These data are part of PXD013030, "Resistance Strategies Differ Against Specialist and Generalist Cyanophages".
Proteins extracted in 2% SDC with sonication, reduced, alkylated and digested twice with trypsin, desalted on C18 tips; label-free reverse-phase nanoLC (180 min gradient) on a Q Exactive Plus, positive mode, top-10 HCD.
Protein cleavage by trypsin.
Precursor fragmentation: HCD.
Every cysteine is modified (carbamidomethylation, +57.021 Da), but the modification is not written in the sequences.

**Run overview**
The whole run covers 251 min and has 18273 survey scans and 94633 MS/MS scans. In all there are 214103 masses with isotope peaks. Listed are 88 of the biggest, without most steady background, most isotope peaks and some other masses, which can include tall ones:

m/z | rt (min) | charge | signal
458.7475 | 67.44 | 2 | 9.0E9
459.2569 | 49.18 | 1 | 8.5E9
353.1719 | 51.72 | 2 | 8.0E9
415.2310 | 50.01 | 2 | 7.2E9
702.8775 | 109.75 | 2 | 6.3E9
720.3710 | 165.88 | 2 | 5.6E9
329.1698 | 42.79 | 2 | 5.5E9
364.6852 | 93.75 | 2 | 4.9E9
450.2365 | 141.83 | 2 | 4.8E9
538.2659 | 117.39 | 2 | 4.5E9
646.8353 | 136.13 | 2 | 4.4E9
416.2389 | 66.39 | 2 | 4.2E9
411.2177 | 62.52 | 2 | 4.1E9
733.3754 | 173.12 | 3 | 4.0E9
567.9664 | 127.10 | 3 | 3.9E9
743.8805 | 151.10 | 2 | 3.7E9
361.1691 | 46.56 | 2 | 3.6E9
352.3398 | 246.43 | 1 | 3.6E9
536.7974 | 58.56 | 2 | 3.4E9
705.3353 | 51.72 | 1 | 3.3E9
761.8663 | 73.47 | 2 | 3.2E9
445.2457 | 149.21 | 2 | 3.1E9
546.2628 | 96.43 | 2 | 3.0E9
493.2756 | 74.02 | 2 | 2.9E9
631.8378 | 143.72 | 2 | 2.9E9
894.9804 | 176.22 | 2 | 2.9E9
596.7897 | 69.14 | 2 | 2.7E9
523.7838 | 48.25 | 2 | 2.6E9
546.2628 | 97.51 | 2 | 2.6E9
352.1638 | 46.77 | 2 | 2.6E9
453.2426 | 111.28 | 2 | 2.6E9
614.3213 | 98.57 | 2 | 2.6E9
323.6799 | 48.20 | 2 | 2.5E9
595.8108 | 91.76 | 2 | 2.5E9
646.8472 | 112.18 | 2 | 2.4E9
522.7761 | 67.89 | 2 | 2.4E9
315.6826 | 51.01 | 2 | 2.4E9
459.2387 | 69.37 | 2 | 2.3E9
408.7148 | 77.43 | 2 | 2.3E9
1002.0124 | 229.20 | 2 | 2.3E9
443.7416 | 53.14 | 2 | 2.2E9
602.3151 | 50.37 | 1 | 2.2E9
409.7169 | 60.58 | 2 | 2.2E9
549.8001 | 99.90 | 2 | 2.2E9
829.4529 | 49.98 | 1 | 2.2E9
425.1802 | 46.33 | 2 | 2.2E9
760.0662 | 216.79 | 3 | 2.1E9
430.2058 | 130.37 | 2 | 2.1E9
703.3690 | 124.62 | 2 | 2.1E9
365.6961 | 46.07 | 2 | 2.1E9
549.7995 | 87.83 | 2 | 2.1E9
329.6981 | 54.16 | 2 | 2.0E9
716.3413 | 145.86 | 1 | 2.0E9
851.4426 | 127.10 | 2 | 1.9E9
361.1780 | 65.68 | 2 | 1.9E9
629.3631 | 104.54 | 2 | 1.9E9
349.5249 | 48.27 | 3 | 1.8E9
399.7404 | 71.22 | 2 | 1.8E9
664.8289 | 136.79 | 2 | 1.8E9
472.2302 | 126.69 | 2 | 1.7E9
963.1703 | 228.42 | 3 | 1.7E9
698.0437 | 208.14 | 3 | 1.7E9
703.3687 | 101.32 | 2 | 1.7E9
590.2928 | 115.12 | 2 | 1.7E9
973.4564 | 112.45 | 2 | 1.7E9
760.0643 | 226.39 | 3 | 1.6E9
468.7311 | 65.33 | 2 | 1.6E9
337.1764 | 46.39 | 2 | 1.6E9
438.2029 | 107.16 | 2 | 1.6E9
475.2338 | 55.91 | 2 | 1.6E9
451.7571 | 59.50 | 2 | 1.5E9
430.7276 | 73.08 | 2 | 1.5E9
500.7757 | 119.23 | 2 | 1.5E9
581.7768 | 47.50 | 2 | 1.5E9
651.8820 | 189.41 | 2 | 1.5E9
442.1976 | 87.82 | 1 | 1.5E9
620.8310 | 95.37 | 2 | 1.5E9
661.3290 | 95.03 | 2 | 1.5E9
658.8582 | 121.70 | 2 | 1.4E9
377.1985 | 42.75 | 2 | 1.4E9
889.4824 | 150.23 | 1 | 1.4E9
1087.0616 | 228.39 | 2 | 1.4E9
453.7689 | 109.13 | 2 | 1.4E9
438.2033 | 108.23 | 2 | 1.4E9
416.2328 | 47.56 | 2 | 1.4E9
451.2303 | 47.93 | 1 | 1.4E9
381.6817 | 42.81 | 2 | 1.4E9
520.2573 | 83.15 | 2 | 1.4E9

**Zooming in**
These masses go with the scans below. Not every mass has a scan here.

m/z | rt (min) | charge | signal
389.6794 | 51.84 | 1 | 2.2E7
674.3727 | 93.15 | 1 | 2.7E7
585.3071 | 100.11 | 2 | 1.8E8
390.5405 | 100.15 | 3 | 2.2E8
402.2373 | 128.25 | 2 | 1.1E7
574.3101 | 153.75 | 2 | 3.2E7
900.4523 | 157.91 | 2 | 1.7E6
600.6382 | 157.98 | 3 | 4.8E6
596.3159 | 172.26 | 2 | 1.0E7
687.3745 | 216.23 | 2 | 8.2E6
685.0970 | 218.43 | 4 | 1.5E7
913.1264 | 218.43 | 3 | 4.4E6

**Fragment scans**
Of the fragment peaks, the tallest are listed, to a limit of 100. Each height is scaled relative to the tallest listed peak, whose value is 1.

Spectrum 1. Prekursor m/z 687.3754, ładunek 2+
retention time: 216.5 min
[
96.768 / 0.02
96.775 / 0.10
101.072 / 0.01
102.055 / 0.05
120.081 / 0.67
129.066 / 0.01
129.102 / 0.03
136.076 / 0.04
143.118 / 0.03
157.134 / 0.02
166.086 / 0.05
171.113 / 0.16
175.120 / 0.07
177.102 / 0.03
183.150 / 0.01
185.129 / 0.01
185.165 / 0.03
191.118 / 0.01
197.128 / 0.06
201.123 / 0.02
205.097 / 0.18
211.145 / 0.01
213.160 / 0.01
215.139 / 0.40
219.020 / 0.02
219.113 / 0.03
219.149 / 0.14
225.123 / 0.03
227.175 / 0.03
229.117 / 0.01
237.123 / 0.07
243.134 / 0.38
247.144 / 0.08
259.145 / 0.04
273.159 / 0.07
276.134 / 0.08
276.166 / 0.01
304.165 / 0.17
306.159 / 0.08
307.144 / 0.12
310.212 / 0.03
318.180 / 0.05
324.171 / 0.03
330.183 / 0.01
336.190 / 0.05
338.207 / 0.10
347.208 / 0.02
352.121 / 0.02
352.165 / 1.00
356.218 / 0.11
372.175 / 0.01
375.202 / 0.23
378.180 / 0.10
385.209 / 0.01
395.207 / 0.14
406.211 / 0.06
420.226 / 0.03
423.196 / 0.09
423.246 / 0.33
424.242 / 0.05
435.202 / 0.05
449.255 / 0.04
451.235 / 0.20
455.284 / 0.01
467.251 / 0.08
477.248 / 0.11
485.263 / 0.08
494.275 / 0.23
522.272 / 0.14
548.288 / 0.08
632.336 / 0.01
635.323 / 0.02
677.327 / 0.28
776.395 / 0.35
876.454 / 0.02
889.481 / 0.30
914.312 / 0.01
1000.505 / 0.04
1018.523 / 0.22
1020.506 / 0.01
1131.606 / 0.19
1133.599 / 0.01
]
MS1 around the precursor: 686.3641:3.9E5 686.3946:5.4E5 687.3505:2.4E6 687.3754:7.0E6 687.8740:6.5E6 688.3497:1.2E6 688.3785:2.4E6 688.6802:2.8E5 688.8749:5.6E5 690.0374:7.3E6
Annotation:
y1 +R: 175.120
y2 +M: 306.159
y3 +E: 435.202
y4 +L: 548.288
y5 +E: 677.327
y6 +V: 776.395
y7 +L: 889.481
y8 +E: 1018.523
y9 +L: 1131.606
b2 +EI: 243.134
b3 +L: 356.218
b4 +E: 485.263
y8-H2O: 1000.505
b2-H2O: 225.123
b3-H2O: 338.207
b4-H2O: 467.251
a1: 102.055
a2: 215.139
internal ELE: 372.175
internal LELV: 455.284
Matches:
- EILELVELEMR (0.99)

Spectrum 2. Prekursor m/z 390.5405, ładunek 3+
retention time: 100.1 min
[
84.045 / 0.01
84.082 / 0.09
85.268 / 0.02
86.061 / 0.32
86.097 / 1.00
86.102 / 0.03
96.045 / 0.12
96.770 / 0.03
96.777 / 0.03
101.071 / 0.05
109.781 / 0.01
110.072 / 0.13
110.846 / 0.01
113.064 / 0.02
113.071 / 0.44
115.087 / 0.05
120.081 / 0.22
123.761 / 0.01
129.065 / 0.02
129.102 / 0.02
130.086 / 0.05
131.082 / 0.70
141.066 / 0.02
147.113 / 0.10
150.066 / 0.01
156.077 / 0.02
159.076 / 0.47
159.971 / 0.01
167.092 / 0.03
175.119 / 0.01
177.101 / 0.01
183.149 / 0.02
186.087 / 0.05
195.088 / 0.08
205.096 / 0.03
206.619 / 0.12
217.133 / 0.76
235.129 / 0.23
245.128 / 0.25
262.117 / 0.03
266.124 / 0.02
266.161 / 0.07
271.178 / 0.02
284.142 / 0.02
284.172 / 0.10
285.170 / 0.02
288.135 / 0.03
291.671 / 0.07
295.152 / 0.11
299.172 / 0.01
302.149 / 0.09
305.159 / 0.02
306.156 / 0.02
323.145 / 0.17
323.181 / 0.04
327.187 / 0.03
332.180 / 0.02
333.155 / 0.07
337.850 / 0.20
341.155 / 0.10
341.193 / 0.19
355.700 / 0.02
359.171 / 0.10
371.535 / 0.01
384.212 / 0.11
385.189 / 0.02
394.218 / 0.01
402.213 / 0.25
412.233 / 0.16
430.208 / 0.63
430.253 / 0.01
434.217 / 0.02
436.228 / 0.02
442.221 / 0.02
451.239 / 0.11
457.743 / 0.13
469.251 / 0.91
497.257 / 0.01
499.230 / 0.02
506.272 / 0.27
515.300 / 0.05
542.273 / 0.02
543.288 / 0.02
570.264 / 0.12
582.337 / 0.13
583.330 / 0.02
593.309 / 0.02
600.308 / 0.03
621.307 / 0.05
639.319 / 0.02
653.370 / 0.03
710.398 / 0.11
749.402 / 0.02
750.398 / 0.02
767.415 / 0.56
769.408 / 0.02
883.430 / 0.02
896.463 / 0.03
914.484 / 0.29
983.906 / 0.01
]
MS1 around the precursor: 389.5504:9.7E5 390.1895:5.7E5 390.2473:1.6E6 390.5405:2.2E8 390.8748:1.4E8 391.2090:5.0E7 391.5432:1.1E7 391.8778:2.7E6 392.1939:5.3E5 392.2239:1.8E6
Annotation:
y1 +K: 147.113
y2 +H: 284.172
y3 +G: 341.193
y4 +A: 412.233
y4++: 206.619
y5 +G: 469.251
y5++: 235.129
y6 +L: 582.337
y6++: 291.671
y7 +A: 653.370
y7++: 327.187
y8 +G: 710.398
y8++: 355.700
y9 +G: 767.415
y9++: 384.212
y10 +F: 914.484
y10++: 457.743
y11++ +P: 506.272
y11+++: 337.850
y12+++ +T: 371.535
b2 +GT: 159.076
y1-H2O: 129.102
y1-NH3: 130.086
y2-H2O: 266.161
y3-H2O: 323.181
y4-H2O: 394.218
b2-H2O: 141.066
b4-H2O: 385.189
b6-H2O: 499.230
b7-H2O: 570.264
a2: 131.082
internal GA-CO: 101.071
internal GA: 129.065
internal GH-CO: 167.092
internal FG-CO: 177.101
internal GGA: 186.087
internal GH: 195.088
internal FG: 205.096
internal PF-CO: 217.133
internal PF: 245.128
internal FGG: 262.117
internal AGH: 266.124
internal GGAL: 299.172
internal PFG: 302.149
internal GAGH: 323.145
internal FGGA: 333.155
internal PFGG: 359.171
internal PFGGA: 430.208
K-NH3 immonium: 84.082
L/I immonium: 86.097
H immonium: 110.072
F immonium: 120.081
Matches:
- GTPFGGALGAGHK (0.99)

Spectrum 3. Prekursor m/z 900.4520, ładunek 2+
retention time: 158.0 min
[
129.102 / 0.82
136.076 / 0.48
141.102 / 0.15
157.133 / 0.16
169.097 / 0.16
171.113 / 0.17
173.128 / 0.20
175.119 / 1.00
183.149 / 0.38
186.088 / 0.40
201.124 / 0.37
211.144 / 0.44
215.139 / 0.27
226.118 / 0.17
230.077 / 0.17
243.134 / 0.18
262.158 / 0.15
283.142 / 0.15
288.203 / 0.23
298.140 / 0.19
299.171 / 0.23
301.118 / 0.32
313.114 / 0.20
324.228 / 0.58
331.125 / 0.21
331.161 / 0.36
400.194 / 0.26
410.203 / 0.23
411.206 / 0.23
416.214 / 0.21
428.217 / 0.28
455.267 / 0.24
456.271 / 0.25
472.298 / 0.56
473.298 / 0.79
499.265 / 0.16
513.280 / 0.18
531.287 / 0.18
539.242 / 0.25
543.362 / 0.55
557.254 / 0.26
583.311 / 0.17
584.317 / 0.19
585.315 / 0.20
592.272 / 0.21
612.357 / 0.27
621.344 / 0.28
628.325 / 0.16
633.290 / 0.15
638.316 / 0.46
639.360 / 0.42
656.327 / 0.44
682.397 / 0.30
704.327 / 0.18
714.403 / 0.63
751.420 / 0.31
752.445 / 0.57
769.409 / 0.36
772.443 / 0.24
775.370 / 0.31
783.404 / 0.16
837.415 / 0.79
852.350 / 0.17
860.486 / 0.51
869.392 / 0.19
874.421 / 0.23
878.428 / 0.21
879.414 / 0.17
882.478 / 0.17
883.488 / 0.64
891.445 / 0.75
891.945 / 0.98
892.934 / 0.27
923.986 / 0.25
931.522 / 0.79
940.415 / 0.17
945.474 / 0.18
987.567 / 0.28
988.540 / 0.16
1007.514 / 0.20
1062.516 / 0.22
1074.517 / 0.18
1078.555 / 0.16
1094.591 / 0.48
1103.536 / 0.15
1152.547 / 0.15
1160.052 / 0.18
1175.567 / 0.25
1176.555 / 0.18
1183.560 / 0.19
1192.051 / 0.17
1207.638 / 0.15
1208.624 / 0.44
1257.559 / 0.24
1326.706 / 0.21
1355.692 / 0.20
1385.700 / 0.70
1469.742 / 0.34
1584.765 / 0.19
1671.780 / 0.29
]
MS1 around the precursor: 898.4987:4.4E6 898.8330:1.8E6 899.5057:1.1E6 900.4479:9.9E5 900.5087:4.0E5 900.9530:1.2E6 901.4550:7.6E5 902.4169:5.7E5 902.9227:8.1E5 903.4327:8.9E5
Annotation:
y1 +R: 175.119
y2 +I: 288.203
y5 +LAA: 543.362
y8 +TTD: 860.486
y9 +A: 931.522
y10 +Y: 1094.591
y11 +N: 1208.624
y12 +F: 1355.692
y14 +GG: 1469.742
y15 +D: 1584.765
y16 +S: 1671.780
b3 +KSD: 331.161
b6 +GGF: 592.272
b9 +NYA: 940.415
b8-NH3: 852.350
precursor-H2O++: 891.445
precursor-NH3++: 891.945
internal DGG: 230.077
Y immonium: 136.076
Matches:
- KSDGGFNYATTDLAAIR (0.99)

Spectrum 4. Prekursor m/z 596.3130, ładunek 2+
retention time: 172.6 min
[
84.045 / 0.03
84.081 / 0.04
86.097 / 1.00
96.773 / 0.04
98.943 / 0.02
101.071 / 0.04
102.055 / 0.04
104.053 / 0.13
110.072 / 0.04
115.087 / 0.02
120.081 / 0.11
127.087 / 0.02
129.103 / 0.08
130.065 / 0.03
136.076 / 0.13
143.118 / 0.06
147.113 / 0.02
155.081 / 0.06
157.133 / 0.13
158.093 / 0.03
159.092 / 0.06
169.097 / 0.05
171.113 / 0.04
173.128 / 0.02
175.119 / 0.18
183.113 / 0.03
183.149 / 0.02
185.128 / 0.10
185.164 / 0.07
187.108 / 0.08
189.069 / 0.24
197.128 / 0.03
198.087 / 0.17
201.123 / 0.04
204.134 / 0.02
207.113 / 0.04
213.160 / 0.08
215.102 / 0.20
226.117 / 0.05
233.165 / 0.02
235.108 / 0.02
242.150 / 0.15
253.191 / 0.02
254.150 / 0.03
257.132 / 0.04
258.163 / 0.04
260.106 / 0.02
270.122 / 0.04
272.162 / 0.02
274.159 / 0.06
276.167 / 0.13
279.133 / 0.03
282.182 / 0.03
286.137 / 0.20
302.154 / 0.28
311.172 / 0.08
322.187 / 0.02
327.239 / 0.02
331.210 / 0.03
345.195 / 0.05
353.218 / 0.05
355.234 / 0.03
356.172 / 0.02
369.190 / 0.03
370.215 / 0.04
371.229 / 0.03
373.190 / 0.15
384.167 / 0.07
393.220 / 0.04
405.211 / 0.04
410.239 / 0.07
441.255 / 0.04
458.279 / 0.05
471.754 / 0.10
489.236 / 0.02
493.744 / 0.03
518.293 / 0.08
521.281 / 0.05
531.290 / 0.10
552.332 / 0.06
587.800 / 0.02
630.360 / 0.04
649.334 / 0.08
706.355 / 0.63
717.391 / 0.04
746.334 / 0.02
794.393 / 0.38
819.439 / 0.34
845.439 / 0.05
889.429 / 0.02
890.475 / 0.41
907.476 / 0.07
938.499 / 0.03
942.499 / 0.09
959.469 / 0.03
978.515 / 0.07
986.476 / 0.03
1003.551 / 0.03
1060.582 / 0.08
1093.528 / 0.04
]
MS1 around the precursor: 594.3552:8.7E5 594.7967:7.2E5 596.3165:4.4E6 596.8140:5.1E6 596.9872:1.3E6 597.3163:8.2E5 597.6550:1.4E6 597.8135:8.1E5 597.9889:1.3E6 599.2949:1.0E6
Annotation:
y1 +R: 175.119
y2 +T: 276.167
y3 +E: 405.211
y4 +I: 518.293
y5 +M: 649.334
y6 +G: 706.355
y7 +L: 819.439
y8 +A: 890.475
y10 +GI: 1060.582
b2 +MG: 189.069
b3 +I: 302.154
b4 +A: 373.190
y1-NH3: 158.093
a3: 274.159
a4: 345.195
precursor-NH3++: 587.800
internal GI-CO: 143.118
internal IA-CO: 157.133
internal GI: 171.113
internal IA: 185.128
internal GIA: 242.150
internal GIAL: 355.234
E-H2O immonium: 84.045
L/I immonium: 86.097
E immonium: 102.055
M immonium: 104.053
Matches:
- MGIALGMIETR (0.99)

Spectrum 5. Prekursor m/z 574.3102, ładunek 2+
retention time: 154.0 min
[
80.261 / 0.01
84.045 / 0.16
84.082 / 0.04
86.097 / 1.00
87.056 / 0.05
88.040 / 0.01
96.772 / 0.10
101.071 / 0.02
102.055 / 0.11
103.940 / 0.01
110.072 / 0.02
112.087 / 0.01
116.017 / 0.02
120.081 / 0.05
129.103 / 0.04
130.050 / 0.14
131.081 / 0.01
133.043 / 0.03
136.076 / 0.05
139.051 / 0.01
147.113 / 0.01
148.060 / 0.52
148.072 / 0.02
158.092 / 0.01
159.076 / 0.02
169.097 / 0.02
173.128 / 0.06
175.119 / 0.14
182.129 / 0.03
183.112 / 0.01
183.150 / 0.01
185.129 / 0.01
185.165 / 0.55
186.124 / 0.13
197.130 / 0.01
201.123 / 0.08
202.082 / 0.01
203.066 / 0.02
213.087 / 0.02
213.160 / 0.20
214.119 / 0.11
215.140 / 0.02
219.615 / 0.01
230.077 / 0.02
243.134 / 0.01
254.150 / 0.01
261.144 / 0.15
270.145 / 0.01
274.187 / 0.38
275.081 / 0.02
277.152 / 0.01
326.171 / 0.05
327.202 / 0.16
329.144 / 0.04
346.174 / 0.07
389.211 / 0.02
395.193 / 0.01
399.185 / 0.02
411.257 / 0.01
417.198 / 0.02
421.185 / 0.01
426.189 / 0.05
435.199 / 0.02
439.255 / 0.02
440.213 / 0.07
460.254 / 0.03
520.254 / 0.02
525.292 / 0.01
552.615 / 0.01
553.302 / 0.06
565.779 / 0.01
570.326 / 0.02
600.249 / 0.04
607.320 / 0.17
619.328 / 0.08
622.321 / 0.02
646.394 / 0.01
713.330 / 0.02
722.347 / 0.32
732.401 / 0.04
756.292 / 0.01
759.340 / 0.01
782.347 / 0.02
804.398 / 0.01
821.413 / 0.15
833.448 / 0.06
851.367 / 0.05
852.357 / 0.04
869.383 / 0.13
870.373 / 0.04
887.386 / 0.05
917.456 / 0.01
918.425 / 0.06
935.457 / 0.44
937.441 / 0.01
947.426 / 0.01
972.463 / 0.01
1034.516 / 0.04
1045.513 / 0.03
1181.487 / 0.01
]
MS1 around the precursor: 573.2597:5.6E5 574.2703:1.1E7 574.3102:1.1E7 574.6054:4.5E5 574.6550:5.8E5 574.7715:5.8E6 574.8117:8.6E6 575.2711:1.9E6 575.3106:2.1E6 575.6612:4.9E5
Annotation:
y1 +R: 175.119
y2 +V: 274.187
y3 +D: 389.211
y4 +A: 460.254
y5 +F: 607.320
y6 +D: 722.347
y7 +V: 821.413
y8 +N: 935.457
b2 +LV: 213.160
b3 +N: 327.202
y1-NH3: 158.092
y8-NH3: 918.425
a2: 185.165
internal VN-CO: 186.124
internal VN: 214.119
internal NVD: 329.144
L/I immonium: 86.097
N immonium: 87.056
D immonium: 88.040
R-NH3 immonium: 112.087
F immonium: 120.081
Matches:
- LVNVDFADVR (0.99)

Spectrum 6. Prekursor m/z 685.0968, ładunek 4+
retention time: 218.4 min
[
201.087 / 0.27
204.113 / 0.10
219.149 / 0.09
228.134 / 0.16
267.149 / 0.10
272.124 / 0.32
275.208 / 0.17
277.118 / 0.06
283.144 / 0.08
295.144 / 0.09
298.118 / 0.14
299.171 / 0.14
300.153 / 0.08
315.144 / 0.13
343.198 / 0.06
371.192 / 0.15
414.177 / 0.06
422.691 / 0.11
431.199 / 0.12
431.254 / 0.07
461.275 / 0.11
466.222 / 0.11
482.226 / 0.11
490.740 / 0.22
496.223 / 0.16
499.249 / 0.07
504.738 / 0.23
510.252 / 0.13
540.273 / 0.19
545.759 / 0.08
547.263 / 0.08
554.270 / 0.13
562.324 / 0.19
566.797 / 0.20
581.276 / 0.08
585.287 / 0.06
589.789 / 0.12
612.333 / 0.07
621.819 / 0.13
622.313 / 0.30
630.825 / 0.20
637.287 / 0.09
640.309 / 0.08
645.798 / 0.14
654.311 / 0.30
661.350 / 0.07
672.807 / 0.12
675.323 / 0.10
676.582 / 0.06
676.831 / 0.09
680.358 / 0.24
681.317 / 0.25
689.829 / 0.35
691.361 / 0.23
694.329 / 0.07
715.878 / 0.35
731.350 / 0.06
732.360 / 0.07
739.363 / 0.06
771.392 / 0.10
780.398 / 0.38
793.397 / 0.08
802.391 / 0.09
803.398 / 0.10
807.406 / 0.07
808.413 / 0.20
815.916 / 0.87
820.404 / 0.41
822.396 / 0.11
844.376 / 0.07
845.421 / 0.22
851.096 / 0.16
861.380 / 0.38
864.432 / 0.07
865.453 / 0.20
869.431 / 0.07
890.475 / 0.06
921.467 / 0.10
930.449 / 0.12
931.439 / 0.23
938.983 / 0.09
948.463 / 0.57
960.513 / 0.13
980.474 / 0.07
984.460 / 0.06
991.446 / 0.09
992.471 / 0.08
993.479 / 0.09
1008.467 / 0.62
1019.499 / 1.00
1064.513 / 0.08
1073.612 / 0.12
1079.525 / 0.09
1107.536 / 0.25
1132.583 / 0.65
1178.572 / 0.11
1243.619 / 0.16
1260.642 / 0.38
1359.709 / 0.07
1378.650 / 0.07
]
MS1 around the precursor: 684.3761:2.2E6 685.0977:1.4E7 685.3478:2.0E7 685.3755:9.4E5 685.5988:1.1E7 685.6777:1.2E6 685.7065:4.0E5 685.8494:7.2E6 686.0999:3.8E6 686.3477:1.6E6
Annotation:
y2 +KK: 275.208
y4 +GE: 461.275
y5 +T: 562.324
y6 +E: 691.361
y7 +E: 820.404
y8 +Q: 948.463
y9 +A: 1019.499
y9++: 510.252
y10 +L: 1132.583
y10++: 566.797
y11 +Q: 1260.642
y11++: 630.825
y12 +V: 1359.709
y12++: 680.358
y13++ +A: 715.878
y14++ +E: 780.398
y15++ +A: 815.916
y16++ +V: 865.453
y17++ +F: 938.983
y21+++: 808.413
y22+++ +Q: 851.096
b2 +WQ: 315.144
b4 +NR: 585.287
b5 +F: 732.360
b6++ +E: 431.199
b7 +F: 1008.467
b7++: 504.738
b8 +V: 1107.536
b8++: 554.270
b9 +A: 1178.572
b9++: 589.789
b10++ +E: 654.311
b11 +A: 1378.650
b11++: 689.829
b12++ +V: 739.363
b13++ +Q: 803.398
y7-H2O: 802.391
y8-H2O: 930.449
y8-NH3: 931.439
y8-NH3++: 466.222
y11-NH3: 1243.619
y11-H2O++: 621.819
y11-NH3++: 622.313
y14-H2O++: 771.392
y15-NH3++: 807.406
b2-NH3: 298.118
b6-NH3: 844.376
b6-NH3++: 422.691
b7-NH3: 991.446
b7-NH3++: 496.223
b8-NH3++: 545.759
b9-NH3++: 581.276
b10-NH3++: 645.798
b11-NH3++: 681.317
b18-H2O++: 1079.525
a7: 980.474
internal AE: 201.087
internal VQ: 228.134
internal AEA: 272.124
internal FE: 277.118
internal AVQ: 299.171
internal VAE: 300.153
internal VAEA: 371.192
internal NRFE: 547.263
Matches:
- WQNRFEFVAEAVQLAQEETGEKK (0.99)

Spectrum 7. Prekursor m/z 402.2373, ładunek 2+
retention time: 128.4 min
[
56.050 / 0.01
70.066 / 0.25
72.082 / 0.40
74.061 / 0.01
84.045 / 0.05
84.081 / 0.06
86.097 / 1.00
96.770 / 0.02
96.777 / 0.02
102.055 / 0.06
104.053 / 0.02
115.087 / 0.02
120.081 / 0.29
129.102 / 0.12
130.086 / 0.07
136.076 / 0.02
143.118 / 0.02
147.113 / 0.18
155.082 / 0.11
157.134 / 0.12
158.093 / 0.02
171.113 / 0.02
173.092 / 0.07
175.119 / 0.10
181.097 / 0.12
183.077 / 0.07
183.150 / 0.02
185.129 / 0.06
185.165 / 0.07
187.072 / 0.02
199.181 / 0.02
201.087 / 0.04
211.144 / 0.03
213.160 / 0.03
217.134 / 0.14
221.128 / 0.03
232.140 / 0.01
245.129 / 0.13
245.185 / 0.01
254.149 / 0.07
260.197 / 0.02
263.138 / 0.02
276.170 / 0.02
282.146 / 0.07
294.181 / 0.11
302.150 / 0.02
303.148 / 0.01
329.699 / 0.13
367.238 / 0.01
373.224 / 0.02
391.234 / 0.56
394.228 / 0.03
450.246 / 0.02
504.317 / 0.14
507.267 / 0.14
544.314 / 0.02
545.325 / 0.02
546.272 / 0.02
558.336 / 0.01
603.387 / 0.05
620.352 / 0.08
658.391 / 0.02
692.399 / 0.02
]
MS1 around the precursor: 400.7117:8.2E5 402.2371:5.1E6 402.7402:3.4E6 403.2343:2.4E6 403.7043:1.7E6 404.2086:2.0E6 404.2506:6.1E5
Annotation:
y1 +K: 147.113
y2 +F: 294.181
y3 +P: 391.234
y4 +L: 504.317
y5 +V: 603.387
b2 +EA: 201.087
y1-H2O: 129.102
y1-NH3: 130.086
y2-H2O: 276.170
y3-H2O: 373.224
b2-H2O: 183.077
b3-H2O: 282.146
a1: 102.055
a2: 173.092
internal AV-CO: 143.118
internal AV: 171.113
internal LP-CO: 183.150
internal VL-CO: 185.165
internal LP: 211.144
internal VL: 213.160
internal PF-CO: 217.134
internal PF: 245.129
P immonium: 70.066
V immonium: 72.082
E-H2O immonium: 84.045
K-NH3 immonium: 84.081
L/I immonium: 86.097
F immonium: 120.081
Matches:
- EAVLPFK (0.95)

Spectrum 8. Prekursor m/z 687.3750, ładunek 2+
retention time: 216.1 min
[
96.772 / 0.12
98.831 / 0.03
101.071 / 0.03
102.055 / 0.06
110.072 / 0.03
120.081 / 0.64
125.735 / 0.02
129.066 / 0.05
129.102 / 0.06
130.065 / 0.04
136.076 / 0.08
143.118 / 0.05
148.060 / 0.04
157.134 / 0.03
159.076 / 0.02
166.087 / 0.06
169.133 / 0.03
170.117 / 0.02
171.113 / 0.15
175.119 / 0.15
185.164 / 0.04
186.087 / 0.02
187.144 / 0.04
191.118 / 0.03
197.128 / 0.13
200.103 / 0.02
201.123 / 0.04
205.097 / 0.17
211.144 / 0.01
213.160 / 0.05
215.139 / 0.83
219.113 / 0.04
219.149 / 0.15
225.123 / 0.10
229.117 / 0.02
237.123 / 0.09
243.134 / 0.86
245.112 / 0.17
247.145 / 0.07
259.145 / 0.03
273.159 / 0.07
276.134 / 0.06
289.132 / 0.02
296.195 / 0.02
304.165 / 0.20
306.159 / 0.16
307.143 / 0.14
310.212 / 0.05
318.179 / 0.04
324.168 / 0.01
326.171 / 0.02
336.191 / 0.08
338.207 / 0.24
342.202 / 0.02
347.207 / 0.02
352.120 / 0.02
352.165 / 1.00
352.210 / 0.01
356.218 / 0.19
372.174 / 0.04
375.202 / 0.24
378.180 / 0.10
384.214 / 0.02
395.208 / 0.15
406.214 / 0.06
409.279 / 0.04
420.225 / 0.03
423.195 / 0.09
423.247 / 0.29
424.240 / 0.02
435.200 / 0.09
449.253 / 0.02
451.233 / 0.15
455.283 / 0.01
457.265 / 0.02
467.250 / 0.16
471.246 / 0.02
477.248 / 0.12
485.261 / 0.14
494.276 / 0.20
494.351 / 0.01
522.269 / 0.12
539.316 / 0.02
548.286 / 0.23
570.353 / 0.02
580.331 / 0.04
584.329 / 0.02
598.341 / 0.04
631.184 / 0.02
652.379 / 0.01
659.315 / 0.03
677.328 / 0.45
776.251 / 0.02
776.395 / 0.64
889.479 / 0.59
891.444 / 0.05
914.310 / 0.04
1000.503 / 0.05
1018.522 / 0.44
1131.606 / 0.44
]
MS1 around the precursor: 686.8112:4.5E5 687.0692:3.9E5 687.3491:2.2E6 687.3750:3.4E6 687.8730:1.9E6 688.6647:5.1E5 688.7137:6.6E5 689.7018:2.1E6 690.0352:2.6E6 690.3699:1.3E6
The same precursor as scan 1 and at about the same time. The peaks in common include scan 1's y2, y3, y4, y5, y6, y7, y8 and y9.
Annotation:
y1 +R: 175.119
y2 +M: 306.159
y3 +E: 435.200
y4 +L: 548.286
y5 +E: 677.328
y6 +V: 776.395
y7 +L: 889.479
y8 +E: 1018.522
y9 +L: 1131.606
b2 +EI: 243.134
b3 +L: 356.218
b4 +E: 485.261
b5 +L: 598.341
y2-NH3: 289.132
y5-H2O: 659.315
y8-H2O: 1000.503
b2-H2O: 225.123
b3-H2O: 338.207
b4-H2O: 467.250
b5-H2O: 580.331
a1: 102.055
a2: 215.139
a4: 457.265
a5: 570.353
internal LV-CO: 185.164
internal VE-CO: 201.123
internal LV: 213.160
internal VE: 229.117
internal ELV: 342.202
internal ELE: 372.174
internal LELV: 455.283
internal ELVE: 471.246
Matches:
- EILELVELEMR (0.99)

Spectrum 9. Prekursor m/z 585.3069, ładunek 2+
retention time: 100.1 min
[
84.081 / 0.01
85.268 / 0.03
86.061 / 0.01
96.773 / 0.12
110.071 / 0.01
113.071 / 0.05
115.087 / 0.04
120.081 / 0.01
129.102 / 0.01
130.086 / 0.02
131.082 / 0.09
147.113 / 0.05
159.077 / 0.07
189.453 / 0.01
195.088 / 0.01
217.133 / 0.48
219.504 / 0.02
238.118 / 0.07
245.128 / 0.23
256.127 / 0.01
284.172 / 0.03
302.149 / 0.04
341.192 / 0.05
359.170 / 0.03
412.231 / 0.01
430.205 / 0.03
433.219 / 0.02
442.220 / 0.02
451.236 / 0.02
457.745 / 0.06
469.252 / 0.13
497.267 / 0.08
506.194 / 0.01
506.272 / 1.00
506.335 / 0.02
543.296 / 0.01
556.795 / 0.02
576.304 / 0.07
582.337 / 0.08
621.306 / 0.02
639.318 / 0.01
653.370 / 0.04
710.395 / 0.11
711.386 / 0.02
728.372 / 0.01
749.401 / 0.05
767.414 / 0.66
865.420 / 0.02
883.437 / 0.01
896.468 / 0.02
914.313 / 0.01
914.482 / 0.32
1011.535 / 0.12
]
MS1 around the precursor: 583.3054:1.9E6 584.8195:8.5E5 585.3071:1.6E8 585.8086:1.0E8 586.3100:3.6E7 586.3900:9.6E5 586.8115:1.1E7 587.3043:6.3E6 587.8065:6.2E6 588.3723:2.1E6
Same neutral mass as scan 2, in a different charge state and at about the same time. The peaks in common include that scan's y5, y6, y7, y8, y9, y10, y10++ and y11++.
Annotation:
y1 +K: 147.113
y2 +H: 284.172
y3 +G: 341.192
y4 +A: 412.231
y5 +G: 469.252
y6 +L: 582.337
y7 +A: 653.370
y8 +G: 710.395
y9 +G: 767.414
y10 +F: 914.482
y10++: 457.745
y11 +P: 1011.535
y11++: 506.272
y12++ +T: 556.795
b2 +GT: 159.077
b3 +P: 256.127
y1-H2O: 129.102
y1-NH3: 130.086
b3-H2O: 238.118
a2: 131.082
precursor-H2O++: 576.304
internal GH: 195.088
internal PF-CO: 217.133
internal PF: 245.128
internal PFG: 302.149
internal PFGG: 359.170
internal PFGGA: 430.205
internal PFGGAL: 543.296
K-NH3 immonium: 84.081
H immonium: 110.071
F immonium: 120.081
Matches:
- GTPFGGALGAGHK (0.99)

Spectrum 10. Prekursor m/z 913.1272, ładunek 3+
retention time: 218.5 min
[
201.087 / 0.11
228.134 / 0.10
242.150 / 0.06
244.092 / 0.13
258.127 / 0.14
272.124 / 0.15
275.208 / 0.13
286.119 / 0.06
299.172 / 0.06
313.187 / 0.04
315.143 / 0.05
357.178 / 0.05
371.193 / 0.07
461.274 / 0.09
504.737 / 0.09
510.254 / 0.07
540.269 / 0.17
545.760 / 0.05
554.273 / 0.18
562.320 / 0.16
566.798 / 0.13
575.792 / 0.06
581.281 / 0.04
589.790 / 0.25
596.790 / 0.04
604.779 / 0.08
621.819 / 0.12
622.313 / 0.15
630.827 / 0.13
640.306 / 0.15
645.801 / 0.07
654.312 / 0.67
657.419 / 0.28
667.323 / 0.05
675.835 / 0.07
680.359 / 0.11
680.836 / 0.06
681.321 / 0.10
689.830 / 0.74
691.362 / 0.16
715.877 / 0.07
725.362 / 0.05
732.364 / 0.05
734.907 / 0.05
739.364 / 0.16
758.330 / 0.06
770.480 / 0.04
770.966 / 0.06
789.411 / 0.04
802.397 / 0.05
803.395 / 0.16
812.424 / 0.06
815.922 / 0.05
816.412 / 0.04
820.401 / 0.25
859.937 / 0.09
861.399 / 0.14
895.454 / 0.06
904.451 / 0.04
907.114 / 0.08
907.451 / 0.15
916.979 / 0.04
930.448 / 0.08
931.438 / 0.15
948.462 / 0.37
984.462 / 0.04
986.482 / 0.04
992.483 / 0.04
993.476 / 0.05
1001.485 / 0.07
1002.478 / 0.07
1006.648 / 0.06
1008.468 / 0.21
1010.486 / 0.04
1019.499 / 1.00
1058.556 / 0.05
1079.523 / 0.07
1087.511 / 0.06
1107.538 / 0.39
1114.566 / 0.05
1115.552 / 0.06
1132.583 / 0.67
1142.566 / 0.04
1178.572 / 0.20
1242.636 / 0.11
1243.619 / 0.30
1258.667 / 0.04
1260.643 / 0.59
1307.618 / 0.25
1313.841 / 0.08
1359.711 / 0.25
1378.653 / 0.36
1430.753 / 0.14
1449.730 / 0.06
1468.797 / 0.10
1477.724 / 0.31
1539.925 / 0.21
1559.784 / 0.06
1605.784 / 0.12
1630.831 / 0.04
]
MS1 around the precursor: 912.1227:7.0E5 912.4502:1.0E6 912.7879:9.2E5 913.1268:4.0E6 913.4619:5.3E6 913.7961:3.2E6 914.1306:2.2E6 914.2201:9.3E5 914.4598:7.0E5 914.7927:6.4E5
Same neutral mass as scan 6, in a different charge state and at about the same time. The peaks in common include scan 6's y10, y10++, y11, y11++, y12, y12++, y13++ and y15++.
Annotation:
y2 +KK: 275.208
y4 +GE: 461.274
y5 +T: 562.320
y6 +E: 691.362
y7 +E: 820.401
y8 +Q: 948.462
y9 +A: 1019.499
y9++: 510.254
y10 +L: 1132.583
y10++: 566.798
y11 +Q: 1260.643
y11++: 630.827
y12 +V: 1359.711
y12++: 680.359
y13 +A: 1430.753
y13++: 715.877
y14 +E: 1559.784
y15 +A: 1630.831
y15++: 815.922
b2 +WQ: 315.143
b5 +NRF: 732.364
b6 +E: 861.399
b7 +F: 1008.468
b7++: 504.737
b8 +V: 1107.538
b8++: 554.273
b9 +A: 1178.572
b9++: 589.790
b10 +E: 1307.618
b10++: 654.312
b11 +A: 1378.653
b11++: 689.830
b12 +V: 1477.724
b12++: 739.364
b13 +Q: 1605.784
b13++: 803.395
b14++ +L: 859.937
b15++ +A: 895.454
y7-H2O: 802.397
y8-H2O: 930.448
y8-NH3: 931.438
y9-H2O: 1001.485
y9-NH3: 1002.478
y10-H2O: 1114.566
y10-NH3: 1115.552
y11-H2O: 1242.636
y11-NH3: 1243.619
y11-H2O++: 621.819
y11-NH3++: 622.313
b8-NH3++: 545.760
b9-NH3++: 581.281
b10-NH3++: 645.801
b11-NH3++: 681.321
b18-H2O++: 1079.523
a12: 1449.730
precursor-H2O+++: 907.114
precursor-NH3+++: 907.451
internal AE: 201.087
internal VQ: 228.134
internal QL: 242.150
internal AEA: 272.124
internal AVQ: 299.172
internal QLA: 313.187
internal VAEA: 371.193
Matches:
- WQNRFEFVAEAVQLAQEETGEKK (0.99)

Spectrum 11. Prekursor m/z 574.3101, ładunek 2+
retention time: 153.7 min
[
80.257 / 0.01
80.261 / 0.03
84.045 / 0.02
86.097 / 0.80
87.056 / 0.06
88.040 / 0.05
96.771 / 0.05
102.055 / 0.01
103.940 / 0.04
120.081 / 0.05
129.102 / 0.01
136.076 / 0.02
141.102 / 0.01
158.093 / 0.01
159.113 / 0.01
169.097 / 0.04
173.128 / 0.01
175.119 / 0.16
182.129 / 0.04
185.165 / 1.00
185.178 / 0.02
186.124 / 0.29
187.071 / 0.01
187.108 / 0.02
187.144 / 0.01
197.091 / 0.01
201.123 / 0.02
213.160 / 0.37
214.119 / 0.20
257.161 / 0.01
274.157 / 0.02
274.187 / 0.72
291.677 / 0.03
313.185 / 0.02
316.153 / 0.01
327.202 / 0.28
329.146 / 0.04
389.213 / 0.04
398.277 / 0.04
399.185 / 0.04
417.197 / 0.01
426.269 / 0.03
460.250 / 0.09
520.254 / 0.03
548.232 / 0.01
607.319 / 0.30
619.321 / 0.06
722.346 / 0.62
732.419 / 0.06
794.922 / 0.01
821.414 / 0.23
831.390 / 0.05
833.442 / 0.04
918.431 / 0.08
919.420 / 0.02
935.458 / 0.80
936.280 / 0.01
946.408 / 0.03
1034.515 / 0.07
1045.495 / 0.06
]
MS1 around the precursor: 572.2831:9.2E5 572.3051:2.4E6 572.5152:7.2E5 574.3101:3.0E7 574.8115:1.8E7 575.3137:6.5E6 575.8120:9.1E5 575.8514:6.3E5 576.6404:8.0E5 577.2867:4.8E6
The same precursor as scan 5 and at about the same time. The peaks in common include that scan's y1, y2, y3, y4, y5, y6, y7 and y8.
Annotation:
y1 +R: 175.119
y2 +V: 274.187
y3 +D: 389.213
y4 +A: 460.250
y5 +F: 607.319
y6 +D: 722.346
y7 +V: 821.414
y8 +N: 935.458
b2 +LV: 213.160
b3 +N: 327.202
b4 +V: 426.269
y1-NH3: 158.093
y2-NH3: 257.161
y8-NH3: 918.431
a2: 185.165
a4: 398.277
internal VN-CO: 186.124
internal AD: 187.071
internal VN: 214.119
internal VNV: 313.185
internal NVD: 329.146
L/I immonium: 86.097
N immonium: 87.056
D immonium: 88.040
F immonium: 120.081
Matches:
- LVNVDFADVR (0.99)

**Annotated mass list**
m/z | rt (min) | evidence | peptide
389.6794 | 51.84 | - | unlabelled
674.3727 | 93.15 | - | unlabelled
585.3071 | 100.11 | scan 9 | GTPFGGALGAGHK
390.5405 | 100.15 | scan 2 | GTPFGGALGAGHK
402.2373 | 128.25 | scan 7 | EAVLPFK
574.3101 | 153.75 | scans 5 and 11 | LVNVDFADVR
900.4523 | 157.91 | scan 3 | KSDGGFNYATTDLAAIR
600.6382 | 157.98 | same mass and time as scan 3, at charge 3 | KSDGGFNYATTDLAAIR
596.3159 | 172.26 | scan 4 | MGIALGMIETR
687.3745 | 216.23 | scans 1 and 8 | EILELVELEMR
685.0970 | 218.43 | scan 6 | WQNRFEFVAEAVQLAQEETGEKK
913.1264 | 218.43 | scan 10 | WQNRFEFVAEAVQLAQEETGEKK